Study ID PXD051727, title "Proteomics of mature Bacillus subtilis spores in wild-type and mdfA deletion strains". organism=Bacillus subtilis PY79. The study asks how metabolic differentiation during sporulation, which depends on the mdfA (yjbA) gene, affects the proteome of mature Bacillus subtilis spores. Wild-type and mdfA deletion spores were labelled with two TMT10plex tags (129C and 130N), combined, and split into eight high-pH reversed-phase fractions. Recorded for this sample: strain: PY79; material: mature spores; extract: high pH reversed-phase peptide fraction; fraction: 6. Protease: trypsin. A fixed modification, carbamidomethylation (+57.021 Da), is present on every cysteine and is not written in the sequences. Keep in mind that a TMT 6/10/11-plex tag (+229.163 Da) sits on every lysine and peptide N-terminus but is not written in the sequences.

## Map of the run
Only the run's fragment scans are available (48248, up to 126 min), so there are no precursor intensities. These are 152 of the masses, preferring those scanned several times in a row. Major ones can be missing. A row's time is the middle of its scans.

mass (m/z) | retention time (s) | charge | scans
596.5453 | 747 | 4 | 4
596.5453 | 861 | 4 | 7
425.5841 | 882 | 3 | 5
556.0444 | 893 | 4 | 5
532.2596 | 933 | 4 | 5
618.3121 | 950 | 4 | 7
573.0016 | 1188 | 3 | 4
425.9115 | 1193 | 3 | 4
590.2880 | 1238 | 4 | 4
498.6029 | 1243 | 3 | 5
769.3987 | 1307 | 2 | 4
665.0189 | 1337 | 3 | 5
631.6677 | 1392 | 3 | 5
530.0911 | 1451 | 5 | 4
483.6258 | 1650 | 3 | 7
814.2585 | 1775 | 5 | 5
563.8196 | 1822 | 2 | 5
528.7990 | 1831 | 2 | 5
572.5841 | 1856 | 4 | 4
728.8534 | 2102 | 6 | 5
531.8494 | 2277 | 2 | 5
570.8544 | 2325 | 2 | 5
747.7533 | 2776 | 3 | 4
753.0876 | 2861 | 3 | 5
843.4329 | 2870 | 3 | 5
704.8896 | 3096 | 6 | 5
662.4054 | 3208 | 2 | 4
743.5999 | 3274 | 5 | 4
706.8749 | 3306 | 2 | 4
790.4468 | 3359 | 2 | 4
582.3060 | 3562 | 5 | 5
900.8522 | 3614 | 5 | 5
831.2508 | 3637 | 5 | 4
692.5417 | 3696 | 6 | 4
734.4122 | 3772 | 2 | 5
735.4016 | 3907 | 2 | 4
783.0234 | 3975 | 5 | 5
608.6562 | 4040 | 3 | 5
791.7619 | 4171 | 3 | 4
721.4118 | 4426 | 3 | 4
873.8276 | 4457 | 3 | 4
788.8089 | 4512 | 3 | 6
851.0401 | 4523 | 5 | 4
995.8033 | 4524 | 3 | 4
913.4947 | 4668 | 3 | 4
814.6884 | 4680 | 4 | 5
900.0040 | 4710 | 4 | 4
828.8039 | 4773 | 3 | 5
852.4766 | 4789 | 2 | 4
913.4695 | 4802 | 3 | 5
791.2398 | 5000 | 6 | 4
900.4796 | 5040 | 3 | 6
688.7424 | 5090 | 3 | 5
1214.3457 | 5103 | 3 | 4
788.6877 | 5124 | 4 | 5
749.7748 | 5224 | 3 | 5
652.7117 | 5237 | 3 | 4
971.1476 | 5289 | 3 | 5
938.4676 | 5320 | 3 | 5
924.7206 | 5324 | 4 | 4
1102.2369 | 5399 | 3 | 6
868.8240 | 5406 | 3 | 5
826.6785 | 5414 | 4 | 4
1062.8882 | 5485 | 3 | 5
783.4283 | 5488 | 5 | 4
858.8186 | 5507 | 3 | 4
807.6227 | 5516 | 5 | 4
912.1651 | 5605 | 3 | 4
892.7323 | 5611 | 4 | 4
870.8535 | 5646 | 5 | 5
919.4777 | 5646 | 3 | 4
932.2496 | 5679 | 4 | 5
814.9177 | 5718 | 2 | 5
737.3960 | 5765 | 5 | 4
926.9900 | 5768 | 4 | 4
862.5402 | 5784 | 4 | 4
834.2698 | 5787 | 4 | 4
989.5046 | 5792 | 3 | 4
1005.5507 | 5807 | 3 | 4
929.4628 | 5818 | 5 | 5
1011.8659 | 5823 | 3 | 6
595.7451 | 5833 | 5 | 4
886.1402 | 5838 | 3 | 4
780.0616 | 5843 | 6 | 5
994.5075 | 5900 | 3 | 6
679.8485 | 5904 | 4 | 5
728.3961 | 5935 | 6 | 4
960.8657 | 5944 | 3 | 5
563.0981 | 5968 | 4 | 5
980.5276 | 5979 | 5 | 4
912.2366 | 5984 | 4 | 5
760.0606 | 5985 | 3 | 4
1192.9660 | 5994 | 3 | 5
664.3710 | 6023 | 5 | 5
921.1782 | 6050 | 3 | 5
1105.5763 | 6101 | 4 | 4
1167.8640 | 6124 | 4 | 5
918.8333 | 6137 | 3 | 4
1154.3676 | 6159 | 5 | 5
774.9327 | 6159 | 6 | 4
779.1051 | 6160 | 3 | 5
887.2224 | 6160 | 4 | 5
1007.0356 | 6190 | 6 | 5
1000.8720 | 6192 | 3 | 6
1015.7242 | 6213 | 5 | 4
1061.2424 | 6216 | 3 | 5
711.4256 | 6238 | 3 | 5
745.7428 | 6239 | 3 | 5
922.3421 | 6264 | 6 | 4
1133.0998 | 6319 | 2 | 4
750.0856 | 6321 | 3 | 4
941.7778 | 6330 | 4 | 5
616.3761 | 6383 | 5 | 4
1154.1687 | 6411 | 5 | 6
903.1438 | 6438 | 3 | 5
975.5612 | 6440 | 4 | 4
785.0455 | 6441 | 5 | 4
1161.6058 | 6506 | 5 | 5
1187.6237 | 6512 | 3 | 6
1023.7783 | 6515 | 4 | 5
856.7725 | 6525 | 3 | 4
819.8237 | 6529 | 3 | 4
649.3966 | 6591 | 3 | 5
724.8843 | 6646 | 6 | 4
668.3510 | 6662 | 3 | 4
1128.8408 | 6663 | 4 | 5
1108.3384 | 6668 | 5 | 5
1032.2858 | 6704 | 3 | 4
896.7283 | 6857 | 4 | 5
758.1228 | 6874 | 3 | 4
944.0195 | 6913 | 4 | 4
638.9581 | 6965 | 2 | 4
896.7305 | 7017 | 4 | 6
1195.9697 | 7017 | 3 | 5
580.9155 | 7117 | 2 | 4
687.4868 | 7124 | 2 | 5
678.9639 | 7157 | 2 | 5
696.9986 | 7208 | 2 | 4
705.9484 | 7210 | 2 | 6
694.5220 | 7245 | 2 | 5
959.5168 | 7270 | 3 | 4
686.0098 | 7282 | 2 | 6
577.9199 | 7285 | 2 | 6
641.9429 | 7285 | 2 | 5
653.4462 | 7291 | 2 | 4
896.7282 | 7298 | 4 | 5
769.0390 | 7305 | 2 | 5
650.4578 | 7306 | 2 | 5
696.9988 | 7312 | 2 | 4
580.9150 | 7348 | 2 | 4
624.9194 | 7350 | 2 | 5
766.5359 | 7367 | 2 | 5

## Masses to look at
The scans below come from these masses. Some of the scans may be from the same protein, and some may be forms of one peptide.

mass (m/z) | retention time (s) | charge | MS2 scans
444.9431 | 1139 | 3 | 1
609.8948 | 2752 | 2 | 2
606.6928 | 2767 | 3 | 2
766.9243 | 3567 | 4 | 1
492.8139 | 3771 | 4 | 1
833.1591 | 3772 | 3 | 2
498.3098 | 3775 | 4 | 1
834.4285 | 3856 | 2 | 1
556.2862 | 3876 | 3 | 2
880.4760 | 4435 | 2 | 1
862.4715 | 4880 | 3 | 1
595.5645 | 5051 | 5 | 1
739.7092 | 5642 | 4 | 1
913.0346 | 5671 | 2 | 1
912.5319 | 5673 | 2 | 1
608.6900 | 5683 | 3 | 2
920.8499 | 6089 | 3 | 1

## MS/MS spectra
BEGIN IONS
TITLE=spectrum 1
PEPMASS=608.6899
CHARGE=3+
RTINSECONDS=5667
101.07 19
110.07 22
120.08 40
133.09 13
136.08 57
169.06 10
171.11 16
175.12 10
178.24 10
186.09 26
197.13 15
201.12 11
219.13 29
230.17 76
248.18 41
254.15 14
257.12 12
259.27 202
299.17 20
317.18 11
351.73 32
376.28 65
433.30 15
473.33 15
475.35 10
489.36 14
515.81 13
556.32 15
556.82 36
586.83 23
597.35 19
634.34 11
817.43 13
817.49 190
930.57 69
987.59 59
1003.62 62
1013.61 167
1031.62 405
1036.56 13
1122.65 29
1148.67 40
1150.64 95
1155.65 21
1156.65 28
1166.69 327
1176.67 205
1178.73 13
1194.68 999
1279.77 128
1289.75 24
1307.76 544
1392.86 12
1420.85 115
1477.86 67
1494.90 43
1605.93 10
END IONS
Leading candidate: KDDLTYILGQLS
Assignment confidence: 99%
Fragment assignments:
101.07  imm. Q
136.08  imm. Y
171.11  int LG
186.09  int GQ
201.12  y2-H2O
219.13  y2
230.17  tag ion
299.17  int LGQ
351.73  b2++
817.49  b3
930.57  b4
1003.62  a5
1013.61  b5-H2O
1031.62  b5
1166.69  a6
1176.67  b6-H2O
1194.68  b6
1279.77  a7
1289.75  b7-H2O
1307.76  b7
1392.86  a8
1420.85  b8
1605.93  b10

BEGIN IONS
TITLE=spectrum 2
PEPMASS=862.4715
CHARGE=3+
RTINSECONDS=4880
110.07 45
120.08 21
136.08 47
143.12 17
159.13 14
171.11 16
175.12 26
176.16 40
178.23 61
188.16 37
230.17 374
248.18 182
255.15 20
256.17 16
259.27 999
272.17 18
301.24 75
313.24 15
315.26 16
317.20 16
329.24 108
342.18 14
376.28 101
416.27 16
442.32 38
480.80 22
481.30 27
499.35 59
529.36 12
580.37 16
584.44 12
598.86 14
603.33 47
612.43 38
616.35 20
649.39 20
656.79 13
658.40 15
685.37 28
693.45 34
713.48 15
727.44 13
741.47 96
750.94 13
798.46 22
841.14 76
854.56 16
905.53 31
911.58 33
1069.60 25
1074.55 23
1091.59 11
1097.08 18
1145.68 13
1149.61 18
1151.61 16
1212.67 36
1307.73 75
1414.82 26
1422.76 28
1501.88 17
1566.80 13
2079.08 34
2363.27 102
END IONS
Leading candidate: VLGLELGADDYM[Oxidation]TKPFSPR picked at isotope +2
Assignment confidence: 99%
Fragment assignments:
120.08  imm. F
136.08  imm. Y
175.12  y1
230.17  tag ion
255.15  y2-NH3
272.17  y2
301.24  a1
329.24  b1
342.18  y3-NH3
442.32  b2
480.80  y6++
481.30  y6++ 13C
499.35  b3
584.44  a4
603.33  y5
612.43  b4
713.48  a5
741.47  b5
854.56  b6
911.58  b7
1212.67  b10
1307.73  y9-CH4SO
1422.76  y10-CH4SO

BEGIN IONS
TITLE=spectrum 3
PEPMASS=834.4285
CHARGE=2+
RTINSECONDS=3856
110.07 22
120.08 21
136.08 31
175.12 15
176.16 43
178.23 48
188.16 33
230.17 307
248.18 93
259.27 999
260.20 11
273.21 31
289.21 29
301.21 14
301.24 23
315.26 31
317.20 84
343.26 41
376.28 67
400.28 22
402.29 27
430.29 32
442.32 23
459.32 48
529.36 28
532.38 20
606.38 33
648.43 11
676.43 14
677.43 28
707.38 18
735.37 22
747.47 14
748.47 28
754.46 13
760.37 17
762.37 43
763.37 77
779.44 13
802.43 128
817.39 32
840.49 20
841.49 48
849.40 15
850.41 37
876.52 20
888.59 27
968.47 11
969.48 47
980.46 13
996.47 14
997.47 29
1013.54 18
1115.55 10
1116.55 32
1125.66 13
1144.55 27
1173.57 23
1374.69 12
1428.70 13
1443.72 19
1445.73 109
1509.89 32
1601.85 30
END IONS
Leading candidate: SICGDSFFM[Oxidation]K picked at isotope +2
Assignment confidence: 80%
Fragment assignments:
120.08  imm. F
230.17  tag ion
289.21  a1
317.20  b1
376.28  y1
402.29  a2
430.29  b2
459.32  y2-CH4SO
606.38  y3-CH4SO
762.37  b5
763.37  b5 13C
840.49  y5-CH4SO
841.49  y5-CH4SO 13C
849.40  b6
850.41  b6 13C
968.47  a7
969.48  a7 13C
996.47  b7
997.47  b7 13C

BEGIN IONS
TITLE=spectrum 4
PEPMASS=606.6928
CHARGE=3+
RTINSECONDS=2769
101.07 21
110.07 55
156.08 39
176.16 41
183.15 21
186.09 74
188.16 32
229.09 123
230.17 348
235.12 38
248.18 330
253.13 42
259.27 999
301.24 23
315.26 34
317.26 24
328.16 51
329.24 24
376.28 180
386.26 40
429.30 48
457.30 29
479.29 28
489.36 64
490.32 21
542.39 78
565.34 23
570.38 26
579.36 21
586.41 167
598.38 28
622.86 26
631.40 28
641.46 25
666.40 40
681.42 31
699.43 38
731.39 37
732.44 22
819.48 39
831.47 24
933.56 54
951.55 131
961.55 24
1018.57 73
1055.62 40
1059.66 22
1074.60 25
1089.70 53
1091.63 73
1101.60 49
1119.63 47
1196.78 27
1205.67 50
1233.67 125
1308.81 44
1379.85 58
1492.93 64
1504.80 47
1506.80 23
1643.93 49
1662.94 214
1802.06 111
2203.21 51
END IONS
Leading candidate: RPNYSLGTNPIK
Assignment confidence: 90%
Fragment assignments:
230.17  tag ion
376.28  y1
489.36  y2
579.36  b3-H2O
586.41  y3
1101.60  b8-NH3

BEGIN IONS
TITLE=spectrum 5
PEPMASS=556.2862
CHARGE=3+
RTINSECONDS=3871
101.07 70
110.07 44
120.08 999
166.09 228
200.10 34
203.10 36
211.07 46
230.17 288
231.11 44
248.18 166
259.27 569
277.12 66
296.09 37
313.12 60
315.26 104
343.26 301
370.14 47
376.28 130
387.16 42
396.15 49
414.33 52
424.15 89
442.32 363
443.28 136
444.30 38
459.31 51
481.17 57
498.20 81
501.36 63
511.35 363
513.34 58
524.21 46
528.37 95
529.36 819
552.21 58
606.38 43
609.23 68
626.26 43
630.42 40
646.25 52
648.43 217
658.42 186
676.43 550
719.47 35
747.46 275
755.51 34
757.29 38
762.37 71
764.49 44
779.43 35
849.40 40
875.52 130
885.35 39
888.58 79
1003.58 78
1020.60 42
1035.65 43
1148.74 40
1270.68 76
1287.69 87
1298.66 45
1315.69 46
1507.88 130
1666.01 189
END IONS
Leading candidate: none found

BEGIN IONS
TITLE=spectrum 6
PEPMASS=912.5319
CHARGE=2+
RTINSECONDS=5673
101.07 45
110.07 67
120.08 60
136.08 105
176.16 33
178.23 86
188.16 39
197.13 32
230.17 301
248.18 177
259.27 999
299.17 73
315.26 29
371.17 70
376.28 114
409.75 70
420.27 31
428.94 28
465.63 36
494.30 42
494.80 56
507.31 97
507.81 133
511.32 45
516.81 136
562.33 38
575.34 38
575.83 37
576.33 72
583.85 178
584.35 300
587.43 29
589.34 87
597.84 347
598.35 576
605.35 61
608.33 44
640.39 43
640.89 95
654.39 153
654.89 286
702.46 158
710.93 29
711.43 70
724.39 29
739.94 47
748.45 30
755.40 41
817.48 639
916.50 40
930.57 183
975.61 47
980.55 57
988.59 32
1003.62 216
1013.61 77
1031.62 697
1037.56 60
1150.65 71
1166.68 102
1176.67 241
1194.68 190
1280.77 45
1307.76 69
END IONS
The same neutral mass as scan 1, at another charge and at about the same time. Shared peaks include scan 1's b3, b4, b5, b6 and b7.
Leading candidate: KDDLTYILGQLS
Assignment confidence: 98%
Fragment assignments:
101.07  imm. Q
136.08  imm. Y
230.17  tag ion
299.17  int LGQ
587.43  b1
597.84  b6++
654.39  b7++
702.46  b2
710.93  b8++
817.48  b3
930.57  b4
1003.62  a5
1013.61  b5-H2O
1031.62  b5
1166.68  a6
1176.67  b6-H2O
1194.68  b6
1307.76  b7

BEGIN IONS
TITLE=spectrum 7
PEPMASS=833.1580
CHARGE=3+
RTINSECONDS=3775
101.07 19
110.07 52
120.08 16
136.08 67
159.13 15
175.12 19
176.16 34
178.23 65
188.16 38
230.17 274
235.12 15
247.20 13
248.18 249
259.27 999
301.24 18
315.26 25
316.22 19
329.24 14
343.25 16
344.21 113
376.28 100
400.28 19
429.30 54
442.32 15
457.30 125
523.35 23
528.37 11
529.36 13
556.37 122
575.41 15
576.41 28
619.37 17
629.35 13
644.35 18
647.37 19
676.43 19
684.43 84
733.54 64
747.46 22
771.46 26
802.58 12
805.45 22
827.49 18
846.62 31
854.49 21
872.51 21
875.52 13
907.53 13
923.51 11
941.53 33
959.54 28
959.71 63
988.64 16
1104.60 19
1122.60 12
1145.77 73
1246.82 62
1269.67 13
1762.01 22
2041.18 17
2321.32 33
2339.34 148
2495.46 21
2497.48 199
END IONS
Leading candidate: NLVQSTSYQTGELIKK picked at isotope +1
Assignment confidence: 80%
Lower-ranked matches: NLVQSTSYQ[Deamidated]TGELIKK (prob. 10%)
Fragment assignments (first sequence):
101.07  imm. Q
136.08  imm. Y
230.17  tag ion
316.22  a1
344.21  b1
376.28  y1
429.30  a2
457.30  b2
528.37  a3
556.37  b3
684.43  b4
733.54  y2
771.46  b5
846.62  y3
854.49  b6-H2O
872.51  b6
941.53  b7-H2O
959.54  b7
959.71  y4
1104.60  b8-H2O
1122.60  b8
1145.77  y6
1246.82  y7

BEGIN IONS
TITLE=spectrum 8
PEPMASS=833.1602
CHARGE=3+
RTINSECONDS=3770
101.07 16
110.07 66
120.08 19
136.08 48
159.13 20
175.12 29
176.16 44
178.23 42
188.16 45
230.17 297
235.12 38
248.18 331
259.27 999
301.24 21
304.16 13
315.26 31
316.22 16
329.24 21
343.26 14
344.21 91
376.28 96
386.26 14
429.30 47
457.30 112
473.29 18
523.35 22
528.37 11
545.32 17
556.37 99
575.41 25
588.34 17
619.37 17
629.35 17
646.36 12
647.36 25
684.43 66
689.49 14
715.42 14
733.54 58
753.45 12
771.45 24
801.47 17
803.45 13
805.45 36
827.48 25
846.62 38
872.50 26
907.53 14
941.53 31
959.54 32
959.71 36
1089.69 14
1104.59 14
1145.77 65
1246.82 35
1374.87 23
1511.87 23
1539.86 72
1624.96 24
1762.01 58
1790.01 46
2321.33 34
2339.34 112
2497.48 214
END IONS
Leading candidate: NLVQSTSYQTGELIKK picked at isotope +1
Assignment confidence: 99%
Fragment assignments:
101.07  imm. Q
136.08  imm. Y
230.17  tag ion
316.22  a1
344.21  b1
376.28  y1
429.30  a2
457.30  b2
528.37  a3
556.37  b3
684.43  b4
733.54  y2
753.45  b5-H2O
771.45  b5
846.62  y3
872.50  b6
941.53  b7-H2O
959.54  b7
959.71  y4
1104.59  b8-H2O
1145.77  y6
1246.82  y7
1374.87  y8
1624.96  y10

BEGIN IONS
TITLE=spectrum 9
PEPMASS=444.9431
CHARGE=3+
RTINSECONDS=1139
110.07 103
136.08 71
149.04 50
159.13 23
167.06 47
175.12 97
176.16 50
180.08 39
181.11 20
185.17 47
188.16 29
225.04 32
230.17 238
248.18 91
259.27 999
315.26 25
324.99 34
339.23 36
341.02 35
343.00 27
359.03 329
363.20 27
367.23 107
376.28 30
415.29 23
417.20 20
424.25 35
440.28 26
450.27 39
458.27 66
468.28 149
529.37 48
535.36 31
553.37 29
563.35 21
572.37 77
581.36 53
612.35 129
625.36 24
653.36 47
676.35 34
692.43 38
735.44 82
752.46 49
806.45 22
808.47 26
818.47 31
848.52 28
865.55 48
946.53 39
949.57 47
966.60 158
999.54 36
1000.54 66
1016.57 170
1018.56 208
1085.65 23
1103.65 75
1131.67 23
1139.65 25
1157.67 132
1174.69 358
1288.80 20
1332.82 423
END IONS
Leading candidate: HTLYGKR
Assignment confidence: 99%
Fragment assignments:
110.07  imm. H
136.08  imm. Y
175.12  y1
230.17  tag ion
339.23  a1
367.23  b1
440.28  a2
450.27  b2-H2O
468.28  b2
553.37  a3
563.35  b3-H2O
572.37  y3-NH3
581.36  b3
735.44  y4-NH3
752.46  y4
848.52  y5-NH3
865.55  y5
949.57  y6-NH3
966.60  y6
1332.82  precursor

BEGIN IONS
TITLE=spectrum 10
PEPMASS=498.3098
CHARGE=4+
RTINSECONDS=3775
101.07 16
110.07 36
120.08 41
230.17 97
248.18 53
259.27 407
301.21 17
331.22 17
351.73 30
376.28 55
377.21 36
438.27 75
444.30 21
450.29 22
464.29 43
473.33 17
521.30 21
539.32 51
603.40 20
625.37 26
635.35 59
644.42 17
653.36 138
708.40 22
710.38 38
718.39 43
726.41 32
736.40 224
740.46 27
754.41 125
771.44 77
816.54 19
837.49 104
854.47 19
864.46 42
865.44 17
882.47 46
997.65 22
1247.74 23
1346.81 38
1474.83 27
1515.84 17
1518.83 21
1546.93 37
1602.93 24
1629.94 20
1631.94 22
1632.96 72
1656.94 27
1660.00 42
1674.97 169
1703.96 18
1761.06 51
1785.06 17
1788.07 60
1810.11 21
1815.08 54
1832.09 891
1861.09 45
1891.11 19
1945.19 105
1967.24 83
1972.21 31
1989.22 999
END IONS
Leading candidate: TITVVVETYKK plus a sodium ion in place of a proton (+21.982 Da), site not determined
Assignment confidence: 40%
Fragment assignments:
230.17  tag ion
331.22  b1
376.28  y1
444.30  b2
644.42  b4
997.65  y4
1247.74  y6
1346.81  y7
1546.93  y9
1660.00  y10

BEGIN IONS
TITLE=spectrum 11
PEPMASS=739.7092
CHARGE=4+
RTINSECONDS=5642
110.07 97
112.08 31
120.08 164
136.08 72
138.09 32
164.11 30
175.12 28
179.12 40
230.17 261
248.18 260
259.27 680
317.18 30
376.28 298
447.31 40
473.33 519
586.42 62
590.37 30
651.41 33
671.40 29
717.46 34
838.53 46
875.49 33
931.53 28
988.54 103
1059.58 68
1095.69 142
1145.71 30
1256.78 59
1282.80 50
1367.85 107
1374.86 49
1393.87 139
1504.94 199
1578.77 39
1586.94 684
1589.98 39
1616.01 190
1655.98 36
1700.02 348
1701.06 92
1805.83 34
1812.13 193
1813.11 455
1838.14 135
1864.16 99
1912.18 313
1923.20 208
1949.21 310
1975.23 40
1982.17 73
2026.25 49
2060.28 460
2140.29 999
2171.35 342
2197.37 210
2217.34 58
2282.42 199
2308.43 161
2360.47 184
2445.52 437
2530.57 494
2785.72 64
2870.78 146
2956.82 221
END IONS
Leading candidate: KAETEKPDLIVLDVMLPK
Assignment confidence: 90%
Fragment assignments:
230.17  tag ion
376.28  y1
473.33  y2
586.42  y3
651.41  int PDLIVL
717.46  y4
1256.78  y9
1374.86  b6
1586.94  b8
1700.02  b9
1813.11  b10
1912.18  b11
2140.29  b13

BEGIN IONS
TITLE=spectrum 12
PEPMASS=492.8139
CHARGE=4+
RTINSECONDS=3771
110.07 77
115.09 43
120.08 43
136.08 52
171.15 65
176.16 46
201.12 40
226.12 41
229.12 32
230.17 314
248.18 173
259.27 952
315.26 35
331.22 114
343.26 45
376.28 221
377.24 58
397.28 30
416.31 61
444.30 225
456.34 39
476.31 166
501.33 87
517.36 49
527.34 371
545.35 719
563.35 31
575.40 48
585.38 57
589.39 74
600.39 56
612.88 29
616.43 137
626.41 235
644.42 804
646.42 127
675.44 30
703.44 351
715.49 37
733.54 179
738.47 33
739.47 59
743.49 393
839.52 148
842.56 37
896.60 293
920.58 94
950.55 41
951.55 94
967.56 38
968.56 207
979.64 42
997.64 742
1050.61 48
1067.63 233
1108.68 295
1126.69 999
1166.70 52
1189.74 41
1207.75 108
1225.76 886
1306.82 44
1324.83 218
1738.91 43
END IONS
Leading candidate: TITVVVETYKK
Assignment confidence: 99%
Fragment assignments:
136.08  imm. Y
201.12  int TV
229.12  int VE
230.17  tag ion
331.22  b1
376.28  y1
416.31  a2
444.30  b2
517.36  a3
527.34  b3-H2O
545.35  b3
616.43  a4
626.41  b4-H2O
644.42  b4
715.49  a5
733.54  y2
743.49  b5
842.56  b6
896.60  y3
979.64  y4-H2O
997.64  y4
1108.68  y5-H2O
1126.69  y5
1207.75  y6-H2O
1225.76  y6
1306.82  y7-H2O
1324.83  y7

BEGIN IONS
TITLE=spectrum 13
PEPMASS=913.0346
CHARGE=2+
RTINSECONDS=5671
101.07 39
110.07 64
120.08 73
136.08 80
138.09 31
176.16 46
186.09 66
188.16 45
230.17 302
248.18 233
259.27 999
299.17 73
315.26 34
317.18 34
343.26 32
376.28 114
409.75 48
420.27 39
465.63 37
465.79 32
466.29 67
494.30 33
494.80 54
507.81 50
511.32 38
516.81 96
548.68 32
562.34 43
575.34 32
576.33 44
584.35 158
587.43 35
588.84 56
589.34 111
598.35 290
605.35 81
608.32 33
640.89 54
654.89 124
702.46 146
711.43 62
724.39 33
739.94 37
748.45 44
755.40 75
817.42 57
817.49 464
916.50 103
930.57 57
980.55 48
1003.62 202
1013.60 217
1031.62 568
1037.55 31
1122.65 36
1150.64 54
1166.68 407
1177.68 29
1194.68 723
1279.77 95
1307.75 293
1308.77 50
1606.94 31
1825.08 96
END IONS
Leading candidate: KDDLTYILGQLS picked at isotope +1
Assignment confidence: 99%
Fragment assignments:
101.07  imm. Q
136.08  imm. Y
230.17  tag ion
299.17  int LGQ
587.43  b1
588.84  b6-H2O++
589.34  b6-H2O++ 13C
702.46  b2
817.49  b3
930.57  b4
1003.62  a5
1013.60  b5-H2O
1031.62  b5
1166.68  a6
1194.68  b6

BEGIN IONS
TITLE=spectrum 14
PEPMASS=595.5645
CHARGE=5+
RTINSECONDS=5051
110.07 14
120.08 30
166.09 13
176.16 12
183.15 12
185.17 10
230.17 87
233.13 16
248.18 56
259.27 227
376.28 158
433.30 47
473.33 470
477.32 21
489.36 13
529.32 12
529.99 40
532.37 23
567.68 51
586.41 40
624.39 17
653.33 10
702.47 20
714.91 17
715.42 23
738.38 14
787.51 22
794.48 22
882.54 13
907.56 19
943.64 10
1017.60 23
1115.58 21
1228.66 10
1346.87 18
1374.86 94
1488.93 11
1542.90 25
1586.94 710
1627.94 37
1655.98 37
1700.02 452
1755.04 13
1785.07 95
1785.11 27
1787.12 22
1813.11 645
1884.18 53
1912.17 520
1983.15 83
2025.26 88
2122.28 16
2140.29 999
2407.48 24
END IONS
Leading candidate: KAETEKPDLIVLDVM[Oxidation]LPK picked at isotope +2
Assignment confidence: 99%
Fragment assignments:
230.17  tag ion
376.28  y1
473.33  y2
586.41  y3
787.51  b3
1017.60  b5
1346.87  a6
1374.86  b6
1586.94  b8
1700.02  b9
1785.11  a10
1813.11  b10
1884.18  a11
1912.17  b11
2025.26  b12
2122.28  b13-H2O
2140.29  b13

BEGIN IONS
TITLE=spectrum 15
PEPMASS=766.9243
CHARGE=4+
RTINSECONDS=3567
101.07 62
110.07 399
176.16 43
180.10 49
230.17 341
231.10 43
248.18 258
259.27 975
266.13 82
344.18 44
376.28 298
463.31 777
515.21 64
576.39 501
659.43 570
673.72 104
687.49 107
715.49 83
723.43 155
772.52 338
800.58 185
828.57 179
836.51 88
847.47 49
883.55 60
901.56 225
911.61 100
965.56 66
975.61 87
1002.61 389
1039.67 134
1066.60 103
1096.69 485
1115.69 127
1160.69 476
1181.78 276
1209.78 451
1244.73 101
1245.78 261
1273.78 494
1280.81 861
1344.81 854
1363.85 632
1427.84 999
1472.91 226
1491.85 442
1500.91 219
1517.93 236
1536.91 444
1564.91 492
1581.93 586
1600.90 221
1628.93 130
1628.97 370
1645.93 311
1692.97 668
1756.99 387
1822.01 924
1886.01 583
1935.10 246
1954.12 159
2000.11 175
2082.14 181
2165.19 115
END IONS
Leading candidate: KQLM[Dioxidation]QGIAMHQEITELM[Oxidation]ISK
Assignment confidence: 80%
Lower-ranked matches: KQLMQGIAM[Dioxidation]HQEITELM[Oxidation]ISK (prob. 10%)
Fragment assignments (first sequence):
101.07  imm. Q
110.07  imm. H
230.17  tag ion
344.18  int EIT
376.28  y1
463.31  y2
576.39  y3
659.43  y4-CH4SO
687.49  a2
715.49  b2
723.43  y4
772.52  y5-CH4SO
800.58  a3
828.57  b3
836.51  y5
901.56  y6-CH4SO
965.56  y6
1002.61  y7-CH4SO
1066.60  y7
1115.69  y8-CH4SO
1244.73  y9-CH4SO
1491.85  b9
1886.01  b12
2082.14  b14-H2O

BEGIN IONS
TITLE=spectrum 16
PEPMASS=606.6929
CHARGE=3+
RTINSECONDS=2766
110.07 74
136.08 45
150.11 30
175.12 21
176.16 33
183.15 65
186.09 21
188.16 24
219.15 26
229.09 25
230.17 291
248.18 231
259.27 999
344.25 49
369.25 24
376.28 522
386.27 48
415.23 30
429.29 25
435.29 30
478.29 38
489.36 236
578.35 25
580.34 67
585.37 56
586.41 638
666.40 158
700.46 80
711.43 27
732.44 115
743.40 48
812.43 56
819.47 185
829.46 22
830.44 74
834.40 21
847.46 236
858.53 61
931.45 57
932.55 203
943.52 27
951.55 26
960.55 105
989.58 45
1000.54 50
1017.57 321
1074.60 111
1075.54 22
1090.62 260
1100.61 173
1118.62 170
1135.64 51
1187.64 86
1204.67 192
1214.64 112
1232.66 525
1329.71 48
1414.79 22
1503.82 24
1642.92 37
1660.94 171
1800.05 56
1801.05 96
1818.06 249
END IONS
The same precursor as scan 4 and at about the same time. Recurring here: scan 4's y1, y2 and y3.
Leading candidate: RPNYSLGTNPIK
Assignment confidence: 99%
Fragment assignments:
136.08  imm. Y
230.17  tag ion
376.28  y1
386.27  b1
415.23  b5-H2O++
489.36  y2
580.34  b3-NH3
586.41  y3
700.46  y4
743.40  b4-NH3
819.47  a5
829.46  b5-H2O
830.44  b5-NH3
847.46  b5
858.53  y6
932.55  a6
943.52  b6-NH3
960.55  b6
989.58  a7
1000.54  b7-NH3
1017.57  b7
1090.62  a8
1100.61  b8-H2O
1118.62  b8
1204.67  a9
1232.66  b9
1329.71  b10
1414.79  y11-H2O
1818.06  precursor

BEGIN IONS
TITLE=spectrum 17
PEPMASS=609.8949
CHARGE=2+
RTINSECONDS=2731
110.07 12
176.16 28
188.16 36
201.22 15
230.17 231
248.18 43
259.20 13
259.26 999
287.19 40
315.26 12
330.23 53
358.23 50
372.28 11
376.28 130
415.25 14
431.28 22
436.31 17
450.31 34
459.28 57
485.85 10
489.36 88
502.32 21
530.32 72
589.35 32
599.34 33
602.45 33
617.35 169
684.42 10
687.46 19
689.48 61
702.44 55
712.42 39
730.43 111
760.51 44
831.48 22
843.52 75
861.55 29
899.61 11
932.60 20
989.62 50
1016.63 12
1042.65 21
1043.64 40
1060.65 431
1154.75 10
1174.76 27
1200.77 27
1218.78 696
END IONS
Leading candidate: GATASILK
Assignment confidence: 99%
Fragment assignments:
230.17  tag ion
259.20  a1
287.19  b1
330.23  a2
358.23  b2
376.28  y1
431.28  y6++
459.28  b3
489.36  y2
502.32  a4
530.32  b4
589.35  a5
599.34  b5-H2O
602.45  y3
617.35  b5
689.48  y4
702.44  a6
712.42  b6-H2O
730.43  b6
760.51  y5
843.52  b7
932.60  y7
1218.78  precursor

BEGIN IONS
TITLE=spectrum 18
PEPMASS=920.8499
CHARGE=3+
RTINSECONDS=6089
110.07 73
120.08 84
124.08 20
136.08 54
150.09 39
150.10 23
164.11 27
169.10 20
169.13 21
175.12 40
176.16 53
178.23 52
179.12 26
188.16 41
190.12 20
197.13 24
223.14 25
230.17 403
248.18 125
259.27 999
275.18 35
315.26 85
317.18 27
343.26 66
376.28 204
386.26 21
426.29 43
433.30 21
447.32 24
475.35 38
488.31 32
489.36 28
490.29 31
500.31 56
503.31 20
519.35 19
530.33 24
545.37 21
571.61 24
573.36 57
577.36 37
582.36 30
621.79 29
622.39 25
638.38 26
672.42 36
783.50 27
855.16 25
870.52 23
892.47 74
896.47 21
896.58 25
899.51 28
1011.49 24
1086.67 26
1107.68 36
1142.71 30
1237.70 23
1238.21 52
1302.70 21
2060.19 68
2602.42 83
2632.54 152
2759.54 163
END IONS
Leading candidate: LM[Oxidation]FPILM[Oxidation]LTAKDEEFDK
Assignment confidence: 45%
Fragment assignments:
120.08  imm. F
230.17  tag ion
315.26  a1
343.26  b1
376.28  y1
426.29  b2-CH4SO
490.29  b2
573.36  b3-CH4SO
638.38  y3
783.50  b5-CH4SO
892.47  y11-NH3++
896.47  y5
896.58  b6-CH4SO
899.51  precursor-CH4SO+++
1011.49  y6
2060.19  y14-CH4SO

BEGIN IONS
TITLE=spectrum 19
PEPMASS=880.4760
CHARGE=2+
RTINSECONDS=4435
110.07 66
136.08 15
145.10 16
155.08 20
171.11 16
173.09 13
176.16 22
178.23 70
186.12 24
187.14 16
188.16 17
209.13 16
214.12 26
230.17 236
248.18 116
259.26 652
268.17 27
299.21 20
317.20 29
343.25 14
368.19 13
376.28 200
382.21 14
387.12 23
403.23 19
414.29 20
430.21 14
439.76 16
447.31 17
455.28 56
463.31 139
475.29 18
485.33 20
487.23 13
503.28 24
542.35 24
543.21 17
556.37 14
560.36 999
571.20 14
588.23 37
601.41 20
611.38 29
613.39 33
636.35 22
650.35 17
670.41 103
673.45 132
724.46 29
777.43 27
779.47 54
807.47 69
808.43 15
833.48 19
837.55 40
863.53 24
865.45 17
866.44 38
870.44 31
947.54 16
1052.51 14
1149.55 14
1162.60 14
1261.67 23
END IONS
Leading candidate: SWFYGIGGSEAK
Assignment confidence: 90%
Fragment assignments:
136.08  imm. Y
230.17  tag ion
317.20  b1
376.28  y1
447.31  y2
475.29  a2
503.28  b2
650.35  b3
777.43  y6
870.44  b5
947.54  y8

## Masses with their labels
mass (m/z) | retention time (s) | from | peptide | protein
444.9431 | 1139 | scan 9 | HTLYGKR | rpsQ
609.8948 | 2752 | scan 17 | GATASILK | rsbX
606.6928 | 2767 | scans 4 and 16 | RPNYSLGTNPIK | yycH
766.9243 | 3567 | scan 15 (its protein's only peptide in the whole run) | KQLM[Dioxidation]QGIAMHQEITELM[Oxidation]ISK (site uncertain) | yraF (rests on one peptide)
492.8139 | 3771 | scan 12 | TITVVVETYKK | rpsQ
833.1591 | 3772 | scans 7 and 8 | NLVQSTSYQTGELIKK picked at isotope +1 | yycH
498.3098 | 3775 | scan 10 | TITVVVETYKK + a sodium ion in place of a proton (+21.982 Da) (site open) (only a guess) | rpsQ, if the peptide is right
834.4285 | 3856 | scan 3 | SICGDSFFM[Oxidation]K picked at isotope +2 (uncertain) | rsbX, if the peptide is right
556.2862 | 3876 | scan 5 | no label | -
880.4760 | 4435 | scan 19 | SWFYGIGGSEAK | yycH
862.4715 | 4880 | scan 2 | VLGLELGADDYM[Oxidation]TKPFSPR picked at isotope +2 | phoP
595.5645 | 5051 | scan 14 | KAETEKPDLIVLDVM[Oxidation]LPK picked at isotope +2 | phoP
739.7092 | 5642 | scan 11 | KAETEKPDLIVLDVMLPK | phoP
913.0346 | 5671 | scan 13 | KDDLTYILGQLS picked at isotope +1 | rsbX
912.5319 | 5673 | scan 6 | KDDLTYILGQLS | rsbX
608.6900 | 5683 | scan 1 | KDDLTYILGQLS | rsbX
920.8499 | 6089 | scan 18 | LM[Oxidation]FPILM[Oxidation]LTAKDEEFDK (only a guess) | phoP, if the peptide is right

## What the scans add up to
- Scans 1, 6, 13 and 17: 2 peptides of Phosphoserine phosphatase RsbX (rsbX, P17906). These scans cover residues 87-94 and 188-199 of its 199 residues. Scan 3 may belong here too.
- Scans 2, 11 and 14: 2 peptides of Alkaline phosphatase synthesis transcriptional regulatory protein PhoP (phoP, P13792). These scans cover residues 41-58 and 90-108 of its 240 residues. Scan 18 may belong here too.
- Scans 4, 7, 8, 16 and 19: 3 peptides of Two-component system WalR/WalK regulatory protein YycH (yycH, Q794W0). These scans cover residues 111-122, 285-300 and 365-376 of its 455 residues.
- Scans 9 and 12: 2 peptides of Small ribosomal subunit protein uS17 (rpsQ, P12874). These scans cover residues 22-39 of its 87 residues. Scan 10 may belong here too.